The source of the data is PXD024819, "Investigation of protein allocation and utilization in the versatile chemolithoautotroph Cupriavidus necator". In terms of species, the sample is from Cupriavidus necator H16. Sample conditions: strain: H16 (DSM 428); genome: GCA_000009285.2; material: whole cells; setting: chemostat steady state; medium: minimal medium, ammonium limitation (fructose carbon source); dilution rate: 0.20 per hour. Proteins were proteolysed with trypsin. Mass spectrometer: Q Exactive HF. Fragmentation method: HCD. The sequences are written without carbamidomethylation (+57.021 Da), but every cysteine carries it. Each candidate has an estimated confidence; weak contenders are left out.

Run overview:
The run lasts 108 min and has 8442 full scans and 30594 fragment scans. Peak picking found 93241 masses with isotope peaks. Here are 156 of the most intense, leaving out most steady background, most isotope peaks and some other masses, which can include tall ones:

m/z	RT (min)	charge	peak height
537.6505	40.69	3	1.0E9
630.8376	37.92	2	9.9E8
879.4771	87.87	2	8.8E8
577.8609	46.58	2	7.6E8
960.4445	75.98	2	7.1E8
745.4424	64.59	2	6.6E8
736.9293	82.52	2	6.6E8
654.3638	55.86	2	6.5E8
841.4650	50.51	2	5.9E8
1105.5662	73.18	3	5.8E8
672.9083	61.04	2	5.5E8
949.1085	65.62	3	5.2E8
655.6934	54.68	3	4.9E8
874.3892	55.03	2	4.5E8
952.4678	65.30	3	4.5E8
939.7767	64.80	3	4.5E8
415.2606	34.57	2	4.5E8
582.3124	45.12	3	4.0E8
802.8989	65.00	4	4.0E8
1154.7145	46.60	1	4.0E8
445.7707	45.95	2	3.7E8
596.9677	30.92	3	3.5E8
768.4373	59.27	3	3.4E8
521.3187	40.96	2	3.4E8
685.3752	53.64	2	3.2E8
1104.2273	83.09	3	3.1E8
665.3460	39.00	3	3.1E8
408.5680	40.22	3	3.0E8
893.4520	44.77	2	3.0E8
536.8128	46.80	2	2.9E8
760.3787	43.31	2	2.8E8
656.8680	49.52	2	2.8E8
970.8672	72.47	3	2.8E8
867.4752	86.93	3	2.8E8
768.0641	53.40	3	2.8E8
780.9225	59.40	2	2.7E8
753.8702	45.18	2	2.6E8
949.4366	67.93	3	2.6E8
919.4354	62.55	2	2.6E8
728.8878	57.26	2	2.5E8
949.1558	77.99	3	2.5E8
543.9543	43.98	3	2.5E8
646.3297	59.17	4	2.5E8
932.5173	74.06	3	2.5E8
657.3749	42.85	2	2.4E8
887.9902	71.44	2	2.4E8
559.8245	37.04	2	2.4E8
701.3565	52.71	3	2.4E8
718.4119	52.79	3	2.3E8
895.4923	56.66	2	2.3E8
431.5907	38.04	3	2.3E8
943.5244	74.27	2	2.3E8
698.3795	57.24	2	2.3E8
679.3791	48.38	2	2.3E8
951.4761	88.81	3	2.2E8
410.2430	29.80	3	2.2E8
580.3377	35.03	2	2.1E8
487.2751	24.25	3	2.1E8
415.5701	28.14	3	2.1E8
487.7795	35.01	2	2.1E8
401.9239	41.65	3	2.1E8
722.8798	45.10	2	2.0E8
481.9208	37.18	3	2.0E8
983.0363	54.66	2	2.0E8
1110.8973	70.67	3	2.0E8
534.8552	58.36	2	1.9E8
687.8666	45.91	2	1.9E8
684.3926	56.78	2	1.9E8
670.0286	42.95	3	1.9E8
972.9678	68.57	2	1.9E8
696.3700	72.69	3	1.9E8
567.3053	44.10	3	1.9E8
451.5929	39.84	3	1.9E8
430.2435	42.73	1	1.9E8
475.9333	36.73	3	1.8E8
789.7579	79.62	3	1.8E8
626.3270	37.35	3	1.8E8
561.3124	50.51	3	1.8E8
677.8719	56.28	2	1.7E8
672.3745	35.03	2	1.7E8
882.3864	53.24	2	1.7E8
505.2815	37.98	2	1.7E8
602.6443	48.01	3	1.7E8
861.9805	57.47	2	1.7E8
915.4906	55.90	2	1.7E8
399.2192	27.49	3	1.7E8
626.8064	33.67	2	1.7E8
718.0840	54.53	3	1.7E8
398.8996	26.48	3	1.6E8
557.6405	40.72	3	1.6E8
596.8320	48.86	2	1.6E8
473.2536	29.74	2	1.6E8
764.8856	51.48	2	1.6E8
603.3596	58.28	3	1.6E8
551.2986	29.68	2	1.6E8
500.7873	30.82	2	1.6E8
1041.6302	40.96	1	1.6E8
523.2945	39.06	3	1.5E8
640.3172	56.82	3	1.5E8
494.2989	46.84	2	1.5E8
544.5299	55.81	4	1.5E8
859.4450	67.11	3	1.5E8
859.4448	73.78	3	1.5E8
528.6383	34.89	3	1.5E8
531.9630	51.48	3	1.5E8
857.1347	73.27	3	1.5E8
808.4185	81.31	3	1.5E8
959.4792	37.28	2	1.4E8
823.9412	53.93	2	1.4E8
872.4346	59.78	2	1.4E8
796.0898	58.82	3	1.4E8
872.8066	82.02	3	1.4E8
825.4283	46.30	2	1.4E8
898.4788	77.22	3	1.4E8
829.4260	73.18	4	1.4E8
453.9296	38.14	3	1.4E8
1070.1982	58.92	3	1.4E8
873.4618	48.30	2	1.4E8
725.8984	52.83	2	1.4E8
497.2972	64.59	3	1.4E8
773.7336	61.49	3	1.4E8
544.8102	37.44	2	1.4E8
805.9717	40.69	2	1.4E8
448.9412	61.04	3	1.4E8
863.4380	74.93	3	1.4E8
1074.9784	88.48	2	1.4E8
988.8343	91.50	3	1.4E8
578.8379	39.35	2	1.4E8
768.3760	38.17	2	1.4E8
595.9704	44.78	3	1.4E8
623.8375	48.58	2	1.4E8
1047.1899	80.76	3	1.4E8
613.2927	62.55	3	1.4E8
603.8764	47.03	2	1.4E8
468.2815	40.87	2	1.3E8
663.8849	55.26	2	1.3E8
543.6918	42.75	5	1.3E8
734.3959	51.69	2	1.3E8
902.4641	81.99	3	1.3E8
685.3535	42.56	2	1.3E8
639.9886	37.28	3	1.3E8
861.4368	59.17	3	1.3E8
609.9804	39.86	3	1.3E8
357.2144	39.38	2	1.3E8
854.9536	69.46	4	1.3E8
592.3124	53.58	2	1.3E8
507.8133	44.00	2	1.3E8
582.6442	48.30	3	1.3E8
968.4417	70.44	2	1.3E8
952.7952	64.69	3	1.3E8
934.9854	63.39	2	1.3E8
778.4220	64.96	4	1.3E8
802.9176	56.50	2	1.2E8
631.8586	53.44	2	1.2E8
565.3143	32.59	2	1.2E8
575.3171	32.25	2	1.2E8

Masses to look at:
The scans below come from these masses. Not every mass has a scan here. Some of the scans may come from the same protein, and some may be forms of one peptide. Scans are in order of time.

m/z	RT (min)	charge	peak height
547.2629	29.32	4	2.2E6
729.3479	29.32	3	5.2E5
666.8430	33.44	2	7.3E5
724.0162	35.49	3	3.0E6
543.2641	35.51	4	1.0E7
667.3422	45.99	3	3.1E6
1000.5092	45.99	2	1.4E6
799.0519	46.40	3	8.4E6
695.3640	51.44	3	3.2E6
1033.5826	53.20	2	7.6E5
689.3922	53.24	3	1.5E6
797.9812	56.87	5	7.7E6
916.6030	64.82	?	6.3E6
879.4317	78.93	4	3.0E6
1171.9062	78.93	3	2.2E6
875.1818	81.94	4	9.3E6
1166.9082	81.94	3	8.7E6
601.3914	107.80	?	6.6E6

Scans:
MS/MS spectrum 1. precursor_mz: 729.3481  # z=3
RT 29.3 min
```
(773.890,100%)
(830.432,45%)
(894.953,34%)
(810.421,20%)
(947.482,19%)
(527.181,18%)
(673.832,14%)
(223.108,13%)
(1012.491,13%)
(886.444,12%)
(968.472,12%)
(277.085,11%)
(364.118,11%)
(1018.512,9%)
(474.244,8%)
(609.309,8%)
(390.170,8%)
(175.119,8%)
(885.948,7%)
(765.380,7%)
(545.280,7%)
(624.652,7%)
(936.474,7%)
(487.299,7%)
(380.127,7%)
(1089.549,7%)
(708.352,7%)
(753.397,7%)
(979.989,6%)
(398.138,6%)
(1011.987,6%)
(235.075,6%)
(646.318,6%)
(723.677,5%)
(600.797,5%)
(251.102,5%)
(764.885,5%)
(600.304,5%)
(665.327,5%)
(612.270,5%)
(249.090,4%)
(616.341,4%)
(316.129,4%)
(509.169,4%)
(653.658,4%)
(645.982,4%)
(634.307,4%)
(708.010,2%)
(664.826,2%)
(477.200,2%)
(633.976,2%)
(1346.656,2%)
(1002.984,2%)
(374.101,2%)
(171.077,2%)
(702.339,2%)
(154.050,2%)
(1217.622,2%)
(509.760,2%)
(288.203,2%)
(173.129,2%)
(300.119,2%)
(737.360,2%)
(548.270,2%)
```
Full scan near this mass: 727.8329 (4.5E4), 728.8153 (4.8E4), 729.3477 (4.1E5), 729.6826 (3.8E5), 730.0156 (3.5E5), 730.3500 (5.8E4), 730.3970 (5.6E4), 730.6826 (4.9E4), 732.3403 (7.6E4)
Shortlist:
#1 YSM[Oxidation]EISLEQAAHGHEAQIR [almost certain, 99%]
Annotation: 175.119 y1+; 223.108 a2+; 235.075 int(SM[Oxidation]); 249.090 int(M[Oxidation]E-CO); 251.102 b2+; 277.085 int(M[Oxidation]E); 288.203 y2+; 364.118 int(SM[Oxidation]E); 380.127 b3-H2O+; 390.170 int(M[Oxidation]EI); 398.138 b3+; 474.244 y8++; 477.200 int(SM[Oxidation]EI); 487.299 y4+; 509.169 b4-H2O+; 509.760 y9++; 527.181 b4+; 545.280 y10++; 600.304 y11-H2O++; 600.797 y11-NH3++; 609.309 y11++; 616.341 y5+; 645.982 y17+++; 646.318 y17+++ isotope; 664.826 y12-H2O++; 673.832 y12++; 708.010 p-CH4SO+++; 723.677 p-NH3+++; 753.397 y6+; 764.885 y14-H2O++; 765.380 y14-NH3++; 773.890 y14++; 810.421 y7+; 830.432 y15++; 885.948 y16-H2O++; 886.444 y16-NH3++; 894.953 y16++; 936.474 y17-CH4SO++; 947.482 y8+; 968.472 y17++; 979.989 y18-CH4SO++; 1002.984 y18-H2O++; 1011.987 y18++; 1012.491 y18++ isotope; 1018.512 y9+; 1089.549 y10+; 1217.622 y11+; 1346.656 y12+

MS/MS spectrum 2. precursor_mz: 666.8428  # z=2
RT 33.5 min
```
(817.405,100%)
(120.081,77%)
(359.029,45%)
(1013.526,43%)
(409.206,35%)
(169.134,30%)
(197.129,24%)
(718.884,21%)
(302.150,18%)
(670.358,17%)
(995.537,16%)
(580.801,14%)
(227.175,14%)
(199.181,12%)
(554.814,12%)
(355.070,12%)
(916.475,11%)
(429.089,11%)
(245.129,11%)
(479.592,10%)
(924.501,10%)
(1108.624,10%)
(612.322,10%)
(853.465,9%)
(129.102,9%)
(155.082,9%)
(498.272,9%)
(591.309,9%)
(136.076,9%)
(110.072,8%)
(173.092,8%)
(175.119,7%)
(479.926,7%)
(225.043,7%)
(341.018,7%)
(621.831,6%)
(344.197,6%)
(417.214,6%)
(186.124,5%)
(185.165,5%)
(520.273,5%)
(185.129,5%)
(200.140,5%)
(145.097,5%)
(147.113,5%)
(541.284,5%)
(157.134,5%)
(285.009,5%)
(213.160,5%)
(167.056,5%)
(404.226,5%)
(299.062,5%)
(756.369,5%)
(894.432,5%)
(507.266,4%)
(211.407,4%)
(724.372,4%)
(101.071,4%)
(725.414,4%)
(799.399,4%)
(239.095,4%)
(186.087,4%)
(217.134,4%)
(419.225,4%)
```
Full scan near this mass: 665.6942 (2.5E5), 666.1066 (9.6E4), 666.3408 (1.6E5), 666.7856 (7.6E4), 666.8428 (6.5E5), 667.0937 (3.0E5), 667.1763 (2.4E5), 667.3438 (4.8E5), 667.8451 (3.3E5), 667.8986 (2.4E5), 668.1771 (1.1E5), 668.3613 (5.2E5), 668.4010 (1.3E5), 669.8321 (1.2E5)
Shortlist:
#1 ATFPVPEATQSGK [almost certain, 99%]
Annotation: 101.071 imm Q; 120.081 imm F; 129.102 y1-H2O+; 145.097 a2+; 147.113 y1+; 155.082 b2-H2O+; 169.134 int(PV-CO); 173.092 b2+; 186.124 y2-H2O+; 197.129 int(PV); 217.134 int(FP-CO); 245.129 int(FP); 302.150 b3-H2O+; 344.197 int(FPV); 409.206 y8++; 417.214 b4+; 419.225 y4+; 498.272 b5-H2O+; 507.266 y10++; 520.273 y5+; 580.801 y11++; 591.309 y6+; 724.372 b7-H2O+; 799.399 y8-H2O+; 817.405 y8+; 916.475 y9+; 1013.526 y10+

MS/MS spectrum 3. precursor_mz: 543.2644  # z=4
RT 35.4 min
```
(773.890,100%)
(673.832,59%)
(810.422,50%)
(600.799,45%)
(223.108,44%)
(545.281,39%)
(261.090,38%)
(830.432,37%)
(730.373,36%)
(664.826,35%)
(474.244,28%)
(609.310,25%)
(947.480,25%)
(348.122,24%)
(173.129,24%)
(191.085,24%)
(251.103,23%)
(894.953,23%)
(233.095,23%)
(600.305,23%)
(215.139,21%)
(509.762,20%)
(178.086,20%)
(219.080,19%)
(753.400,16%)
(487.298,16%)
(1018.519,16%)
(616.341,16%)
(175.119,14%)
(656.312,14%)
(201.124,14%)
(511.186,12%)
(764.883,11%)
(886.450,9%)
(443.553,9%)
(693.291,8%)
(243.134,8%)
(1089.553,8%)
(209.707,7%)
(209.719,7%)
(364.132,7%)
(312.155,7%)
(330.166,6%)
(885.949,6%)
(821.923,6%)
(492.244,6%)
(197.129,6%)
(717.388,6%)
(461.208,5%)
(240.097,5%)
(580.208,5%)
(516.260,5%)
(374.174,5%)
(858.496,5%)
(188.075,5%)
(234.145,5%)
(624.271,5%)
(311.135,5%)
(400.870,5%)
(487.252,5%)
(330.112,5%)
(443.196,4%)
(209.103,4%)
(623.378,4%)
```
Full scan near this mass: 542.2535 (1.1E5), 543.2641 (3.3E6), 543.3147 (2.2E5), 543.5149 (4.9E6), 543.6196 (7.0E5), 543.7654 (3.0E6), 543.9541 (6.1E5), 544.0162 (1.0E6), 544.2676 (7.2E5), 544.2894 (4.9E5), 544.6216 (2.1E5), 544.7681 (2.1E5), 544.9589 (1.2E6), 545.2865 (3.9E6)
Relative to scan 1, the neutral mass is about 15.99 Da lighter. The peaks in common include that scan's y9++, y10+, y10++, y11++, y12++, y14++, y15++ and y16++. Shifted by that mass: that scan's b4+ to 511.186.
Shortlist:
#1 YSMEISLEQAAHGHEAQIR [almost certain, 99%]
Annotation: 173.129 int(IS-CO); 175.119 y1+; 191.085 int(SM-CO); 201.124 int(IS); 209.103 int(AH); 215.139 int(EI-CO); 219.080 int(SM); 223.108 a2+; 233.095 b2-H2O+; 243.134 int(EI); 251.103 b2+; 261.090 int(ME); 312.155 int(EIS-H2O); 330.112 int(SME-H2O); 330.166 int(EIS); 348.122 int(SME); 364.132 b3-H2O+; 374.174 int(MEI); 461.208 int(SMEI); 474.244 y8++; 487.252 y13+++; 487.298 y4+; 509.762 y9++; 511.186 b4+; 516.260 y14+++; 545.281 y10++; 600.305 y11-H2O++; 600.799 y11-NH3++; 609.310 y11++; 616.341 y5+; 624.271 b5+; 664.826 y12-H2O++; 673.832 y12++; 693.291 b6-H2O+; 730.373 y13++; 753.400 y6+; 764.883 y14-H2O++; 773.890 y14++; 810.422 y7+; 821.923 y15-NH3++; 830.432 y15++; 885.949 y16-H2O++; 886.450 y16-H2O++ isotope; 894.953 y16++; 947.480 y8+; 1018.519 y9+; 1089.553 y10+

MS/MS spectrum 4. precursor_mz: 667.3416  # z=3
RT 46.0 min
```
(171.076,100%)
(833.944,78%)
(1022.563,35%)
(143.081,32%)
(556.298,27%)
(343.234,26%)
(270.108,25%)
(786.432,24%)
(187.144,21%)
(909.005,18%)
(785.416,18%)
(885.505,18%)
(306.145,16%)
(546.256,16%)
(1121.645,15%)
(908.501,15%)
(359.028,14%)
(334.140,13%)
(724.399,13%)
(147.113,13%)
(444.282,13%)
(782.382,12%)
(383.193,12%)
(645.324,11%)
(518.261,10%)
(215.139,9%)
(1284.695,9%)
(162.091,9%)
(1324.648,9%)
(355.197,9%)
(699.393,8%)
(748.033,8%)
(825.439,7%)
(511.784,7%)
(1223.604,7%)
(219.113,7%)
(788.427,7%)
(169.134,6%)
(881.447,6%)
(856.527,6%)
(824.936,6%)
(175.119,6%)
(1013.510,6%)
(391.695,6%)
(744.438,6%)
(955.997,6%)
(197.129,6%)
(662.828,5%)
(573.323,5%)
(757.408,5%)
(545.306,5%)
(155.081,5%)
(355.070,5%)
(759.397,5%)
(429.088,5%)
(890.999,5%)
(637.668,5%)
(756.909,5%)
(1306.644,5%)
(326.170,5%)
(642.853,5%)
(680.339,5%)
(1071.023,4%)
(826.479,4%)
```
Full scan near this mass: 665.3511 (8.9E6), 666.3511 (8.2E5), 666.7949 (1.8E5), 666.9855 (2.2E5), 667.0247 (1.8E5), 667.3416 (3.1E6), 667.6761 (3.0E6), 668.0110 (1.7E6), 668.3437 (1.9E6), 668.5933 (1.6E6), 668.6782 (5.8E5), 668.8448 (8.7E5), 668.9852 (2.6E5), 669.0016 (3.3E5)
Shortlist:
#1 [Delta:H(2)C(2)]-SGYPGDLYVHVNVETPVK [highly likely, 85%]
Annotation: 143.081 a2+; 147.113 y1+; 155.081 int(PG); 169.134 int(PV-CO); 171.076 b2+; 197.129 int(PV); 270.108 int(PGD); 306.145 a3+; 334.140 b3+; 343.234 y3+; 383.193 int(PGDL); 444.282 y4+; 511.784 y9++; 546.256 int(PGDLY); 556.298 y5-NH3+; 573.323 y5+; 642.853 y11++; 645.324 int(PGDLYV); 699.393 y12++; 756.909 y13++; 757.408 y13++ isotope; 785.416 y14++; 786.432 y7+; 824.936 y15-H2O++; 825.439 y15-H2O++ isotope; 833.944 y15++; 885.505 y8+; 1022.563 y9+; 1284.695 y11+

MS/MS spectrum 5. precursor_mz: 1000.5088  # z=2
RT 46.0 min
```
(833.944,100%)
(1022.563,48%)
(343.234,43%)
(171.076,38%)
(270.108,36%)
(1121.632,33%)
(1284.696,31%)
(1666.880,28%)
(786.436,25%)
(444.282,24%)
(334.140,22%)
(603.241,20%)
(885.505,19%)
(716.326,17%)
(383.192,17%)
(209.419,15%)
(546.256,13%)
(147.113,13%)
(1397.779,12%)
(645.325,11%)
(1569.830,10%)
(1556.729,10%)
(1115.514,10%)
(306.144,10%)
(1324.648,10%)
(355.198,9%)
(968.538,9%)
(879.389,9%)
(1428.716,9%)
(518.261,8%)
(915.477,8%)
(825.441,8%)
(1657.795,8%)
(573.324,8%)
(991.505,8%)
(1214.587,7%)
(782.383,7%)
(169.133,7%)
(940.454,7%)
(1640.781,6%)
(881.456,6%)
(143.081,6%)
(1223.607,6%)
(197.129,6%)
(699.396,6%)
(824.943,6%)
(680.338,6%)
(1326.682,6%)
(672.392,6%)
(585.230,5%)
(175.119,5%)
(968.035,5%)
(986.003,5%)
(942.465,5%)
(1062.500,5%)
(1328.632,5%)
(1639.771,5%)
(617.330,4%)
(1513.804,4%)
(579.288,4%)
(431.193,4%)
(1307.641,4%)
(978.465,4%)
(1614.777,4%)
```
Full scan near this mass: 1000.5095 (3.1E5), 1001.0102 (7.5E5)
Same neutral mass as scan 4, in a different charge state and at about the same time. The peaks in common include that scan's y4+, y5+, y7+, y8+, y9+, y11+, y12++ and y15++.
Shortlist:
#1 [Delta:H(2)C(2)]-SGYPGDLYVHVNVETPVK [more likely than not, 70%]
Annotation: 143.081 a2+; 147.113 y1+; 169.133 int(PV-CO); 171.076 b2+; 197.129 int(PV); 270.108 int(PGD); 306.144 a3+; 334.140 b3+; 343.234 y3+; 383.192 int(PGDL); 431.193 b4+; 444.282 y4+; 546.256 int(PGDLY); 573.324 y5+; 585.230 b6-H2O+; 603.241 b6+; 645.325 int(PGDLYV); 672.392 y6+; 699.396 y12++; 716.326 b7+; 786.436 y7+; 824.943 y15-H2O++; 825.441 y15-H2O++ isotope; 833.944 y15++; 879.389 b8+; 885.505 y8+; 915.477 y16++; 978.465 b9+; 991.505 p-H2O++; 1022.563 y9+; 1115.514 b10+; 1121.632 y10+; 1214.587 b11+; 1284.696 y11+; 1328.632 b12+; 1397.779 y12+; 1556.729 b14+; 1569.830 y14+; 1639.771 b15-H2O+; 1640.781 b15-H2O+ isotope; 1657.795 b15+; 1666.880 y15+

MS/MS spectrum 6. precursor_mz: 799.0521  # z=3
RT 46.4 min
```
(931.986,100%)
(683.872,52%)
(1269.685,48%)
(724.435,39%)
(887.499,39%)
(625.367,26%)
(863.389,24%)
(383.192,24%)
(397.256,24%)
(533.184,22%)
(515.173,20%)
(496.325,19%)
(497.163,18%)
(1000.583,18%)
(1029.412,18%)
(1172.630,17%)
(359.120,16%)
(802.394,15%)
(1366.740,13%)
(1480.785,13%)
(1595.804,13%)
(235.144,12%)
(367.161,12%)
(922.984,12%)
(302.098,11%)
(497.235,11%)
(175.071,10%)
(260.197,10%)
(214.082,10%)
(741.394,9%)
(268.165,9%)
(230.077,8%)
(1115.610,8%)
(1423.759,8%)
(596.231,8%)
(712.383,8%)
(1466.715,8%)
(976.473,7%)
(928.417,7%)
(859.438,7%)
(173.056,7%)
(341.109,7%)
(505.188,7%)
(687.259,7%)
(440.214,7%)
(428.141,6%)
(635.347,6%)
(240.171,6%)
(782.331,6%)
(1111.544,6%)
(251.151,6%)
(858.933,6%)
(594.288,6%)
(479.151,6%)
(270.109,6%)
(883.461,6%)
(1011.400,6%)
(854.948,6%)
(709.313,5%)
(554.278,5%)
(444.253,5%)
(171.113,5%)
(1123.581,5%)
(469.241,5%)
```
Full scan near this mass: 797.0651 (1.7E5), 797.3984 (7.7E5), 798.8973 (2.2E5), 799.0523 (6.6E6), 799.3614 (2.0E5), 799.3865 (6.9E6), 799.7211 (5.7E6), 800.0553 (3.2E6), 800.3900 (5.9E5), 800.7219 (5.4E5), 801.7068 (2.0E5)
Shortlist:
#1 SSGN[Deamidated]GEPGIN[Deamidated]GGPPGDLYVEVHIK [highly likely, 95%]
Annotation: 171.113 int(GI); 173.056 int(GN[Deamidated]); 175.071 b2+; 214.082 b3-H2O+; 230.077 int(GN[Deamidated]G); 251.151 int(HI); 260.197 y2+; 268.165 int(PGI); 270.109 int(PGD); 302.098 int(N[Deamidated]GE); 359.120 int(GN[Deamidated]GE); 367.161 int(PPGD); 383.192 int(PGIN[Deamidated]); 397.256 y3+; 440.214 int(PGIN[Deamidated]G); 444.253 y7++; 496.325 y4+; 497.235 int(PGIN[Deamidated]GG); 505.188 a6+; 515.173 b6-H2O+; 533.184 b6+; 625.367 y5+; 635.347 y11++; 683.872 y12++; 687.259 b8+; 712.383 y13++; 724.435 y6+; 782.331 b9-H2O+; 854.948 y16++; 883.461 y17++; 887.499 y7+; 922.984 y18-H2O++; 931.986 y18++; 1000.583 y8+; 1011.400 b12-H2O+; 1029.412 b12+; 1115.610 y9+; 1172.630 y10+; 1269.685 y11+; 1366.740 y12+; 1423.759 y13+; 1480.785 y14+; 1595.804 y15+

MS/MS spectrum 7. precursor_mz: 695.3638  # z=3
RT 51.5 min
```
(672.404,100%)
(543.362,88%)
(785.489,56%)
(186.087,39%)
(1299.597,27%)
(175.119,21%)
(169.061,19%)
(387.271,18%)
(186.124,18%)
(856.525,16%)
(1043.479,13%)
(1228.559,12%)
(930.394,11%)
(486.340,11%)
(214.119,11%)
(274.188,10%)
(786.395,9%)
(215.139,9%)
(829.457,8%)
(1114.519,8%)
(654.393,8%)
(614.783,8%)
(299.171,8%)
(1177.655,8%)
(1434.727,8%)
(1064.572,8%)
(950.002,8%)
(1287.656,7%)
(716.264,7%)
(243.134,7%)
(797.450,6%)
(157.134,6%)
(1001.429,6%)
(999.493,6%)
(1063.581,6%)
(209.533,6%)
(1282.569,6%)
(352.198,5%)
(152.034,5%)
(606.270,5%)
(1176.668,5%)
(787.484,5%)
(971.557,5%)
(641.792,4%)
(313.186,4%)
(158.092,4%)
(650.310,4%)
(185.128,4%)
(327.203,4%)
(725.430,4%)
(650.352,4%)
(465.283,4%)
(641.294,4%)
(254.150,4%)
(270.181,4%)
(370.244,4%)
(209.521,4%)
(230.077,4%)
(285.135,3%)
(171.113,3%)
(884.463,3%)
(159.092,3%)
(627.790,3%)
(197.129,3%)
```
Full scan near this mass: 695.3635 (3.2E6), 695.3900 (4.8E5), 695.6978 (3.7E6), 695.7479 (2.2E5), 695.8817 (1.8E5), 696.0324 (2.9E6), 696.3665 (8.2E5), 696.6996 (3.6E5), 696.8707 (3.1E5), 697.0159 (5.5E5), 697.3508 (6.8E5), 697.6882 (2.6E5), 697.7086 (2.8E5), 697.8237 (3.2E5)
Shortlist:
#1 GQLTIHFSDNDALEGVLVR [almost certain, 99%]
Annotation: 157.134 int(AL-CO); 158.092 a2+; 169.061 b2-NH3+; 175.119 y1+; 185.128 int(AL); 186.087 b2+; 197.129 int(LT-H2O); 215.139 int(LT); 230.077 int(DN); 243.134 int(LE); 270.181 int(GVL); 274.188 y2+; 285.135 int(HF); 299.171 b3+; 352.198 int(TIH); 370.244 y3-NH3+; 387.271 y3+; 465.283 int(LTIH); 486.340 y4+; 543.362 y5+; 606.270 b11-NH3++; 614.783 b11++; 641.294 b12-H2O++; 641.792 b12-NH3++; 654.393 y6-H2O+; 672.404 y6+; 785.489 y7+; 786.395 y14++; 856.525 y8+; 884.463 b8+; 950.002 y17++; 971.557 y9+; 999.493 b9+; 1228.559 b11+; 1282.569 b12-NH3+; 1287.656 y12+; 1299.597 b12+; 1434.727 y13+

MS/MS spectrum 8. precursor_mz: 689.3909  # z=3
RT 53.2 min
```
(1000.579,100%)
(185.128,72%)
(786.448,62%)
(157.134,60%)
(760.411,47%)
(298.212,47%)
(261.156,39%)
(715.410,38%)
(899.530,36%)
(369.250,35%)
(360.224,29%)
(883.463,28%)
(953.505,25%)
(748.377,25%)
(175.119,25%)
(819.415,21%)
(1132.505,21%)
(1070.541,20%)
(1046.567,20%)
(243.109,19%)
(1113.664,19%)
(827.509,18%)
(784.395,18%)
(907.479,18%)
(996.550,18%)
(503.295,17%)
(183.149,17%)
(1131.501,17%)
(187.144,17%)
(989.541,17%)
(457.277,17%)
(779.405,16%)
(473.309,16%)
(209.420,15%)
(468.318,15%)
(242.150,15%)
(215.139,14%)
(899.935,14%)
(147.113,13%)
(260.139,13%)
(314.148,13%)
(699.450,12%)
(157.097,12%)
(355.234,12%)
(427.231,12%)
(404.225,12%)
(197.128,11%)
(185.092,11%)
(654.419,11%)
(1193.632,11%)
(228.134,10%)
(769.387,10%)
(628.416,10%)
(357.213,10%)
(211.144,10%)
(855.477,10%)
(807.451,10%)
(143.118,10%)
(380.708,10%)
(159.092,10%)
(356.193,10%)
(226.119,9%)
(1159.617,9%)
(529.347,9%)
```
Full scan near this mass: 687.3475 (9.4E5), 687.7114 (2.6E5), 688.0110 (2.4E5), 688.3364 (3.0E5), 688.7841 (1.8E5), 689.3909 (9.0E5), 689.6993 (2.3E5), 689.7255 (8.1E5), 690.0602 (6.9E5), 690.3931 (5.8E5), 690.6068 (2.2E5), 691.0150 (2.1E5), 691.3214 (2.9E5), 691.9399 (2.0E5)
Shortlist:
#1 ALLAVDGANQITLANQIVNK [almost certain, 99%]
Annotation: 147.113 y1+; 157.134 a2+; 185.128 b2+; 187.144 int(IT-CO); 197.128 int(IT-H2O); 215.139 int(IT); 242.150 int(QI); 243.109 int(NQ); 261.156 y2+; 298.212 b3+; 314.148 int(ANQ); 356.193 int(NQI); 360.224 y3+; 369.250 b4+; 427.231 int(ANQI); 468.318 b5+; 473.309 y4+; 715.410 y6+; 786.448 y7+; 899.530 y8+; 953.505 b10+; 1000.579 y9+; 1113.664 y10+
Probably co-isolated: TRGWEETEAALANMVSAAR/3 at m/z 688.34, with 175.119 y1+; 404.225 y4+; 503.295 y5+; 748.377 y7+; 819.415 y8+; 1131.501 b10+

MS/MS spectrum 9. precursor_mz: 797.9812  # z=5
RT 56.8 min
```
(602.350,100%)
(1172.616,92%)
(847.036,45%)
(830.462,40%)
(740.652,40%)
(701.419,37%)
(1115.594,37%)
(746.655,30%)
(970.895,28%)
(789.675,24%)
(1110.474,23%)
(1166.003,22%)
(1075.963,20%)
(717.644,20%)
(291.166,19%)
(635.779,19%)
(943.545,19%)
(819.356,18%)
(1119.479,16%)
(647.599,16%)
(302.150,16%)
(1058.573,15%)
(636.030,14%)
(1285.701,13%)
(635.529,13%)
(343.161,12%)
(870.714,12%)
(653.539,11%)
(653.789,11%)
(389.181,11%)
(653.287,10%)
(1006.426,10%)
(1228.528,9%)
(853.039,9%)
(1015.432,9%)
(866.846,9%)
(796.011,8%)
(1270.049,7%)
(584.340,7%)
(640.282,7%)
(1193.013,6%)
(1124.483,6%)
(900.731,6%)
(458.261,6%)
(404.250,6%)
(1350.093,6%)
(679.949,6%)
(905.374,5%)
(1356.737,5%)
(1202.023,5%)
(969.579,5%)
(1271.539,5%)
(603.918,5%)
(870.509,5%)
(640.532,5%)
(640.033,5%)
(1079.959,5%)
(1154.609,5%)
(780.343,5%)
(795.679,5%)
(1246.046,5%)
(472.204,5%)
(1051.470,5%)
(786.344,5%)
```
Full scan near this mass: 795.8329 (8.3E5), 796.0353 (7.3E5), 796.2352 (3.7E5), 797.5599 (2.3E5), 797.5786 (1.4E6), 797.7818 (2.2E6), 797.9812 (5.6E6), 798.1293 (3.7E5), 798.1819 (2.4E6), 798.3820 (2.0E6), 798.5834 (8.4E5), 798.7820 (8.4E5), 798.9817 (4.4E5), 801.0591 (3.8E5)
Shortlist:
#1 AHPMFERDGDDLHCQMPISFATAALGGDLEVPTLSGK isolated at M+2 [almost certain, 99%]
Annotation: 291.166 y3+; 343.161 int(LGGD); 404.250 y4+; 584.340 y6-H2O+; 602.350 y6+; 603.918 b15+++; 647.599 b16+++; 679.949 b17+++; 701.419 y7+; 717.644 b18+++; 746.655 b19+++; 795.679 b20+++; 796.011 b20+++ isotope; 819.356 b21+++; 830.462 y8+; 853.039 b22+++; 905.374 b15++; 943.545 y9+; 970.895 b16++; 1058.573 y10+; 1075.963 b18++; 1110.474 b19-H2O++; 1115.594 y11+; 1119.479 b19++; 1154.609 y12-H2O+; 1172.616 y12+; 1193.013 b20++; 1228.528 b21++; 1270.049 b22-H2O++; 1285.701 y13+; 1350.093 b24++; 1356.737 y14+

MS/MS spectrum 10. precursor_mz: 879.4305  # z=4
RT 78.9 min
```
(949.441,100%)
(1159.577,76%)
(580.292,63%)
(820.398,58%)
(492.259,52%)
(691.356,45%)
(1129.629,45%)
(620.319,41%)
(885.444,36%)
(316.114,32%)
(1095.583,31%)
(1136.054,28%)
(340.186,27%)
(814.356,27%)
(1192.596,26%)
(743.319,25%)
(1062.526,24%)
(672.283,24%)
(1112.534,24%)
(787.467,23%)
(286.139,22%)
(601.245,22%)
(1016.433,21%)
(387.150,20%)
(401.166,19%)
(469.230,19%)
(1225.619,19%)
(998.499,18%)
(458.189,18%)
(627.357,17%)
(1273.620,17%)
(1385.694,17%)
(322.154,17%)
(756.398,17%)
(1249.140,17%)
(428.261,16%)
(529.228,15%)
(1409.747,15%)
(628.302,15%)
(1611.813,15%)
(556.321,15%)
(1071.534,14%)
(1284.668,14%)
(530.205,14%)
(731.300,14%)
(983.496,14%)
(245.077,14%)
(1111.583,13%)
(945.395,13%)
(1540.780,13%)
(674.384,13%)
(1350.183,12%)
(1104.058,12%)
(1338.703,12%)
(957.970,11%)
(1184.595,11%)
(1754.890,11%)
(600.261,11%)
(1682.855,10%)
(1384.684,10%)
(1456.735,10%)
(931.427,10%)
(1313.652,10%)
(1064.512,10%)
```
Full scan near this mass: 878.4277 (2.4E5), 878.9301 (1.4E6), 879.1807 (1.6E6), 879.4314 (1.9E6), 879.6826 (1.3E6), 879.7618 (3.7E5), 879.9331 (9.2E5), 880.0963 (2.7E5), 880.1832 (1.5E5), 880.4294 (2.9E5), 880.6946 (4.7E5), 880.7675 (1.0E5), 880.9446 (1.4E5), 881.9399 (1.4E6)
Shortlist:
#1 DVADEAAAAMALIENIQREDLNPLEEAQGIM[Oxidation]R isolated at M+2 [almost certain, 99%]
Annotation: 245.077 int(DE); 286.139 b3+; 316.114 int(ADE); 322.154 y2+; 340.186 int(PLE); 387.150 int(ADEA); 401.166 b4+; 428.261 y4-CH4SO+; 458.189 int(EEAQ); 469.230 int(PLEE); 492.259 y4+; 530.205 b5+; 556.321 y5-CH4SO+; 580.292 y10++; 601.245 b6+; 620.319 y5+; 627.357 y6-CH4SO+; 628.302 y11-H2O++; 672.283 b7+; 691.356 y6+; 743.319 b8+; 756.398 y7-CH4SO+; 814.356 b9+; 820.398 y7+; 885.444 y8-CH4SO+; 931.427 y8-H2O+; 945.395 b10+; 949.441 y8+; 957.970 y16++; 1016.433 b11+; 1062.526 y9+; 1071.534 y18++; 1095.583 y10-CH4SO+; 1104.058 y19-CH4SO++; 1136.054 y19++; 1159.577 y10+; 1192.596 y20++; 1249.140 y21++; 1273.620 y11+; 1284.668 y22++; 1350.183 y23++; 1385.694 y24++; 1456.735 y26++

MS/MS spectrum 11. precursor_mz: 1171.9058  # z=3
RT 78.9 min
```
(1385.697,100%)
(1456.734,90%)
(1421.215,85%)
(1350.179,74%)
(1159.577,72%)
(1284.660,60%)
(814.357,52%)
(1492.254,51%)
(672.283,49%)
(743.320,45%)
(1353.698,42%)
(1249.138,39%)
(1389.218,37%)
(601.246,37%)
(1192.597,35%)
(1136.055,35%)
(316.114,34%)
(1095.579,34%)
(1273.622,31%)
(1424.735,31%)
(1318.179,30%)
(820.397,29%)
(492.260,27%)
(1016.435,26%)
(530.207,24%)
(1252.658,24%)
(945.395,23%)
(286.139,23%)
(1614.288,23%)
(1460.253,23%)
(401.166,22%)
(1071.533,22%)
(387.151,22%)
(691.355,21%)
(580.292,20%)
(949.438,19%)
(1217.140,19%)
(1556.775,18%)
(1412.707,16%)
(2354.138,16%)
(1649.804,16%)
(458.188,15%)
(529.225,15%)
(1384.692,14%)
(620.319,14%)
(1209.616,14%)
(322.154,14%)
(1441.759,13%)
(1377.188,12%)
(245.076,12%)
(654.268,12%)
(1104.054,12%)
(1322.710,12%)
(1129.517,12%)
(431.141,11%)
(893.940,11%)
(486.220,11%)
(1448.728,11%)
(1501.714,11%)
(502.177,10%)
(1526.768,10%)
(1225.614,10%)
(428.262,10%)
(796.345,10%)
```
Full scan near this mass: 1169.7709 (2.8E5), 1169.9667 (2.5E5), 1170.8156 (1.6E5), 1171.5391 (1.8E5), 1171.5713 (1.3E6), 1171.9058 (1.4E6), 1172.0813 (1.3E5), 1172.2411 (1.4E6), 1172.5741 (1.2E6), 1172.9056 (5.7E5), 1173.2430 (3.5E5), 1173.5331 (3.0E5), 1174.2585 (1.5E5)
Shortlist:
#1 DVADEAAAAMALIENIQREDLNPLEEAQGIM[Oxidation]R isolated at M+1 [almost certain, 99%]
Annotation: 245.076 int(DE); 286.139 b3+; 316.114 int(ADE); 322.154 y2+; 387.151 int(ADEA); 401.166 b4+; 428.262 y4-CH4SO+; 458.188 int(EEAQ); 492.260 y4+; 530.207 b5+; 580.292 y10++; 601.246 b6+; 620.319 y5+; 654.268 b7-H2O+; 672.283 b7+; 691.355 y6+; 743.320 b8+; 796.345 b9-H2O+; 814.357 b9+; 820.397 y7+; 893.940 y15++; 945.395 b10+; 949.438 y8+; 1016.435 b11+; 1071.533 y18++; 1095.579 y10-CH4SO+; 1104.054 y19-CH4SO++; 1129.517 b12+; 1136.055 y19++; 1159.577 y10+; 1192.597 y20++; 1209.616 y11-CH4SO+; 1217.140 y21-CH4SO++; 1249.138 y21++; 1252.658 y22-CH4SO++; 1273.622 y11+; 1284.660 y22++; 1318.179 y23-CH4SO++; 1322.710 y12-CH4SO+; 1350.179 y23++; 1353.698 y24-CH4SO++; 1377.188 y24-NH3++; 1385.697 y24++; 1389.218 y25-CH4SO++; 1412.707 y25-NH3++; 1421.215 y25++; 1424.735 y26-CH4SO++; 1456.734 y26++; 1460.253 y27-CH4SO++; 1492.254 y27++; 1556.775 y28++; 1614.288 y29++; 1649.804 y30++; 2354.138 b22+

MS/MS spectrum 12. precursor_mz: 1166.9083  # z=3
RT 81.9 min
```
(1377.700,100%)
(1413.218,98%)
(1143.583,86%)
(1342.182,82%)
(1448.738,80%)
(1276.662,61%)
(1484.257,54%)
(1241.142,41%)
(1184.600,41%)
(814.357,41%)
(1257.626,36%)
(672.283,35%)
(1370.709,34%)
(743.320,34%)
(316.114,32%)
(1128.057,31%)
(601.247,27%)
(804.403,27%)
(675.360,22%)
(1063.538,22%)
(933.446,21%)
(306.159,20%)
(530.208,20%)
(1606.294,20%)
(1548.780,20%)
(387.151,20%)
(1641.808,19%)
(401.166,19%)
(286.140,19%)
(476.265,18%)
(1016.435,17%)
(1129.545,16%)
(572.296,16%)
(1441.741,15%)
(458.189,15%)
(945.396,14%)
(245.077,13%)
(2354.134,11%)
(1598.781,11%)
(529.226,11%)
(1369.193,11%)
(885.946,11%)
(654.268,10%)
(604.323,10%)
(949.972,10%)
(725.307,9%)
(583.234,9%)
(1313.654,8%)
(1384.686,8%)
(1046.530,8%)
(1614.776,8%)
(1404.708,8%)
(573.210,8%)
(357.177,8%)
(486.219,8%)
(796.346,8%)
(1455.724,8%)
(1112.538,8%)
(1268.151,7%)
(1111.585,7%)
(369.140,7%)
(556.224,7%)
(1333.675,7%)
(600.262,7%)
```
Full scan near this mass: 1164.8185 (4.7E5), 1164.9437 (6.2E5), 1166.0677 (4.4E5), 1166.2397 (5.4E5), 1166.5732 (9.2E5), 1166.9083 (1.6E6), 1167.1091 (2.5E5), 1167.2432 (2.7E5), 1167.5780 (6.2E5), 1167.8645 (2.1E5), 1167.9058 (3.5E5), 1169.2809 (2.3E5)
Shortlist:
#1 DVADEAAAAMALIENIQREDLNPLEEAQGIMR isolated at M+2 [almost certain, 99%]
Annotation: 245.077 int(DE); 286.140 b3+; 306.159 y2+; 316.114 int(ADE); 357.177 int(IEN); 387.151 int(ADEA); 401.166 b4+; 458.189 int(EEAQ); 476.265 y4+; 530.208 b5+; 572.296 y10++; 583.234 b6-H2O+; 601.247 b6+; 604.323 y5+; 654.268 b7-H2O+; 672.283 b7+; 675.360 y6+; 725.307 b8-H2O+; 743.320 b8+; 796.346 b9-H2O+; 804.403 y7+; 814.357 b9+; 885.946 y15++; 933.446 y8+; 945.396 b10+; 949.972 y16++; 1016.435 b11+; 1046.530 y9+; 1063.538 y18++; 1128.057 y19++; 1143.583 y10+; 1184.600 y20++; 1241.142 y21++; 1257.626 y11+; 1268.151 y22-NH3++; 1276.662 y22++; 1333.675 y23-NH3++; 1342.182 y23++; 1369.193 y24-NH3++; 1370.709 y12+; 1377.700 y24++; 1404.708 y25-NH3++; 1413.218 y25++; 1448.738 y26++; 1484.257 y27++; 1548.780 y28++; 1598.781 b16+; 1606.294 y29++; 1614.776 y14+; 1641.808 y30++; 2354.134 b22+

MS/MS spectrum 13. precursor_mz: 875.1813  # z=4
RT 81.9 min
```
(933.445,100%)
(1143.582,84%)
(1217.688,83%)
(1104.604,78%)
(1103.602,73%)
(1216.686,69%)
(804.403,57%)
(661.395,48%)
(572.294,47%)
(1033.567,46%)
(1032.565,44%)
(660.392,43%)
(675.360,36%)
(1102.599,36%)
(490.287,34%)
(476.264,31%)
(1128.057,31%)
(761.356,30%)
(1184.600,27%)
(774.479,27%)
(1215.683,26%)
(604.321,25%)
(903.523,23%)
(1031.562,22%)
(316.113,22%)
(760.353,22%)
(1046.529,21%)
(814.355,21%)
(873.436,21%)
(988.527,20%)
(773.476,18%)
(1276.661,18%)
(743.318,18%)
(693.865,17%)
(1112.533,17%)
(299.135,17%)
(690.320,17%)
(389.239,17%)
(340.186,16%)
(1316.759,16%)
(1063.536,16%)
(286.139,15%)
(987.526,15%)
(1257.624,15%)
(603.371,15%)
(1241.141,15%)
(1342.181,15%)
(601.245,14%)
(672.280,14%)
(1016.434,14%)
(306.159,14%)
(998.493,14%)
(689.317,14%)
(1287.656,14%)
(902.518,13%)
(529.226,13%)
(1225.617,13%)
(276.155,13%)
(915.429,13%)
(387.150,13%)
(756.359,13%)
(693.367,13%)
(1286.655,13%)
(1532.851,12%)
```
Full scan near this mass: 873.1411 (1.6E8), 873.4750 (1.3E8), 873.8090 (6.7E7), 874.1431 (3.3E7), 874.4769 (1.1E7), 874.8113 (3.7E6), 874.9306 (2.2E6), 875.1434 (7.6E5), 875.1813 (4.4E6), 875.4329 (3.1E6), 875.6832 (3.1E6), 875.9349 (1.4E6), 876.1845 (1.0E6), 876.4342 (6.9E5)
Shortlist:
#1 DVADEAAAAMALIENIQREDLNPLEEAQGIMR isolated at M+1 [almost certain, 99%]
Annotation: 286.139 b3+; 306.159 y2+; 316.113 int(ADE); 340.186 int(PLE); 387.150 int(ADEA); 476.264 y4+; 572.294 y10++; 601.245 b6+; 604.321 y5+; 672.280 b7+; 675.360 y6+; 743.318 b8+; 804.403 y7+; 814.355 b9+; 915.429 y8-H2O+; 933.445 y8+; 1016.434 b11+; 1046.529 y9+; 1063.536 y18++; 1128.057 y19++; 1143.582 y10+; 1184.600 y20++; 1241.141 y21++; 1257.624 y11+; 1276.661 y22++; 1342.181 y23++

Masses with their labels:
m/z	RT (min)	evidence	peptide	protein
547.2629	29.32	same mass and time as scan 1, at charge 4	YSM[Oxidation]EISLEQAAHGHEAQIR	dnaJ
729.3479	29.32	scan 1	YSM[Oxidation]EISLEQAAHGHEAQIR	dnaJ
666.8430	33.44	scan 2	ATFPVPEATQSGK	dnaJ
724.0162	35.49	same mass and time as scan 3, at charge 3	YSMEISLEQAAHGHEAQIR	dnaJ
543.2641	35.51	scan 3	YSMEISLEQAAHGHEAQIR	dnaJ
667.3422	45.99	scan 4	[Delta:H(2)C(2)]-SGYPGDLYVHVNVETPVK	dnaJ
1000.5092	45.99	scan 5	[Delta:H(2)C(2)]-SGYPGDLYVHVNVETPVK (uncertain)	dnaJ, if the peptide is right
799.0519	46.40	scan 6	SSGN[Deamidated]GEPGIN[Deamidated]GGPPGDLYVEVHIK	dnaJ
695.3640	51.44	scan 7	GQLTIHFSDNDALEGVLVR	parB4
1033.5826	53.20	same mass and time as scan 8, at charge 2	ALLAVDGANQITLANQIVNK	parB4
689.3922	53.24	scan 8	ALLAVDGANQITLANQIVNK	parB4
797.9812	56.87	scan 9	AHPMFERDGDDLHCQMPISFATAALGGDLEVPTLSGK isolated at M+2	dnaJ
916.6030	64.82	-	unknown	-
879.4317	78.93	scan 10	DVADEAAAAMALIENIQREDLNPLEEAQGIM[Oxidation]R isolated at M+2	parB4
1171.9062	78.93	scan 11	DVADEAAAAMALIENIQREDLNPLEEAQGIM[Oxidation]R isolated at M+1	parB4
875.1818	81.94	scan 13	DVADEAAAAMALIENIQREDLNPLEEAQGIMR isolated at M+1	parB4
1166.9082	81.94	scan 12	DVADEAAAAMALIENIQREDLNPLEEAQGIMR isolated at M+2	parB4
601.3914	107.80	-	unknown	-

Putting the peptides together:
- Scans 1, 2, 3, 4, 6 and 9: 5 peptides of Chaperone protein DnaJ (dnaJ, Q0K758). These scans cover residues 129-147, 238-311 and 325-342 of its 381 residues. Scan 5 may belong here too.
- Scans 7, 8, 10, 11, 12 and 13: 3 peptides of Chromosome partitioning protein ParB (parB4, Q0K5L9). These scans cover residues 110-141, 193-212 and 271-289 of its 300 residues.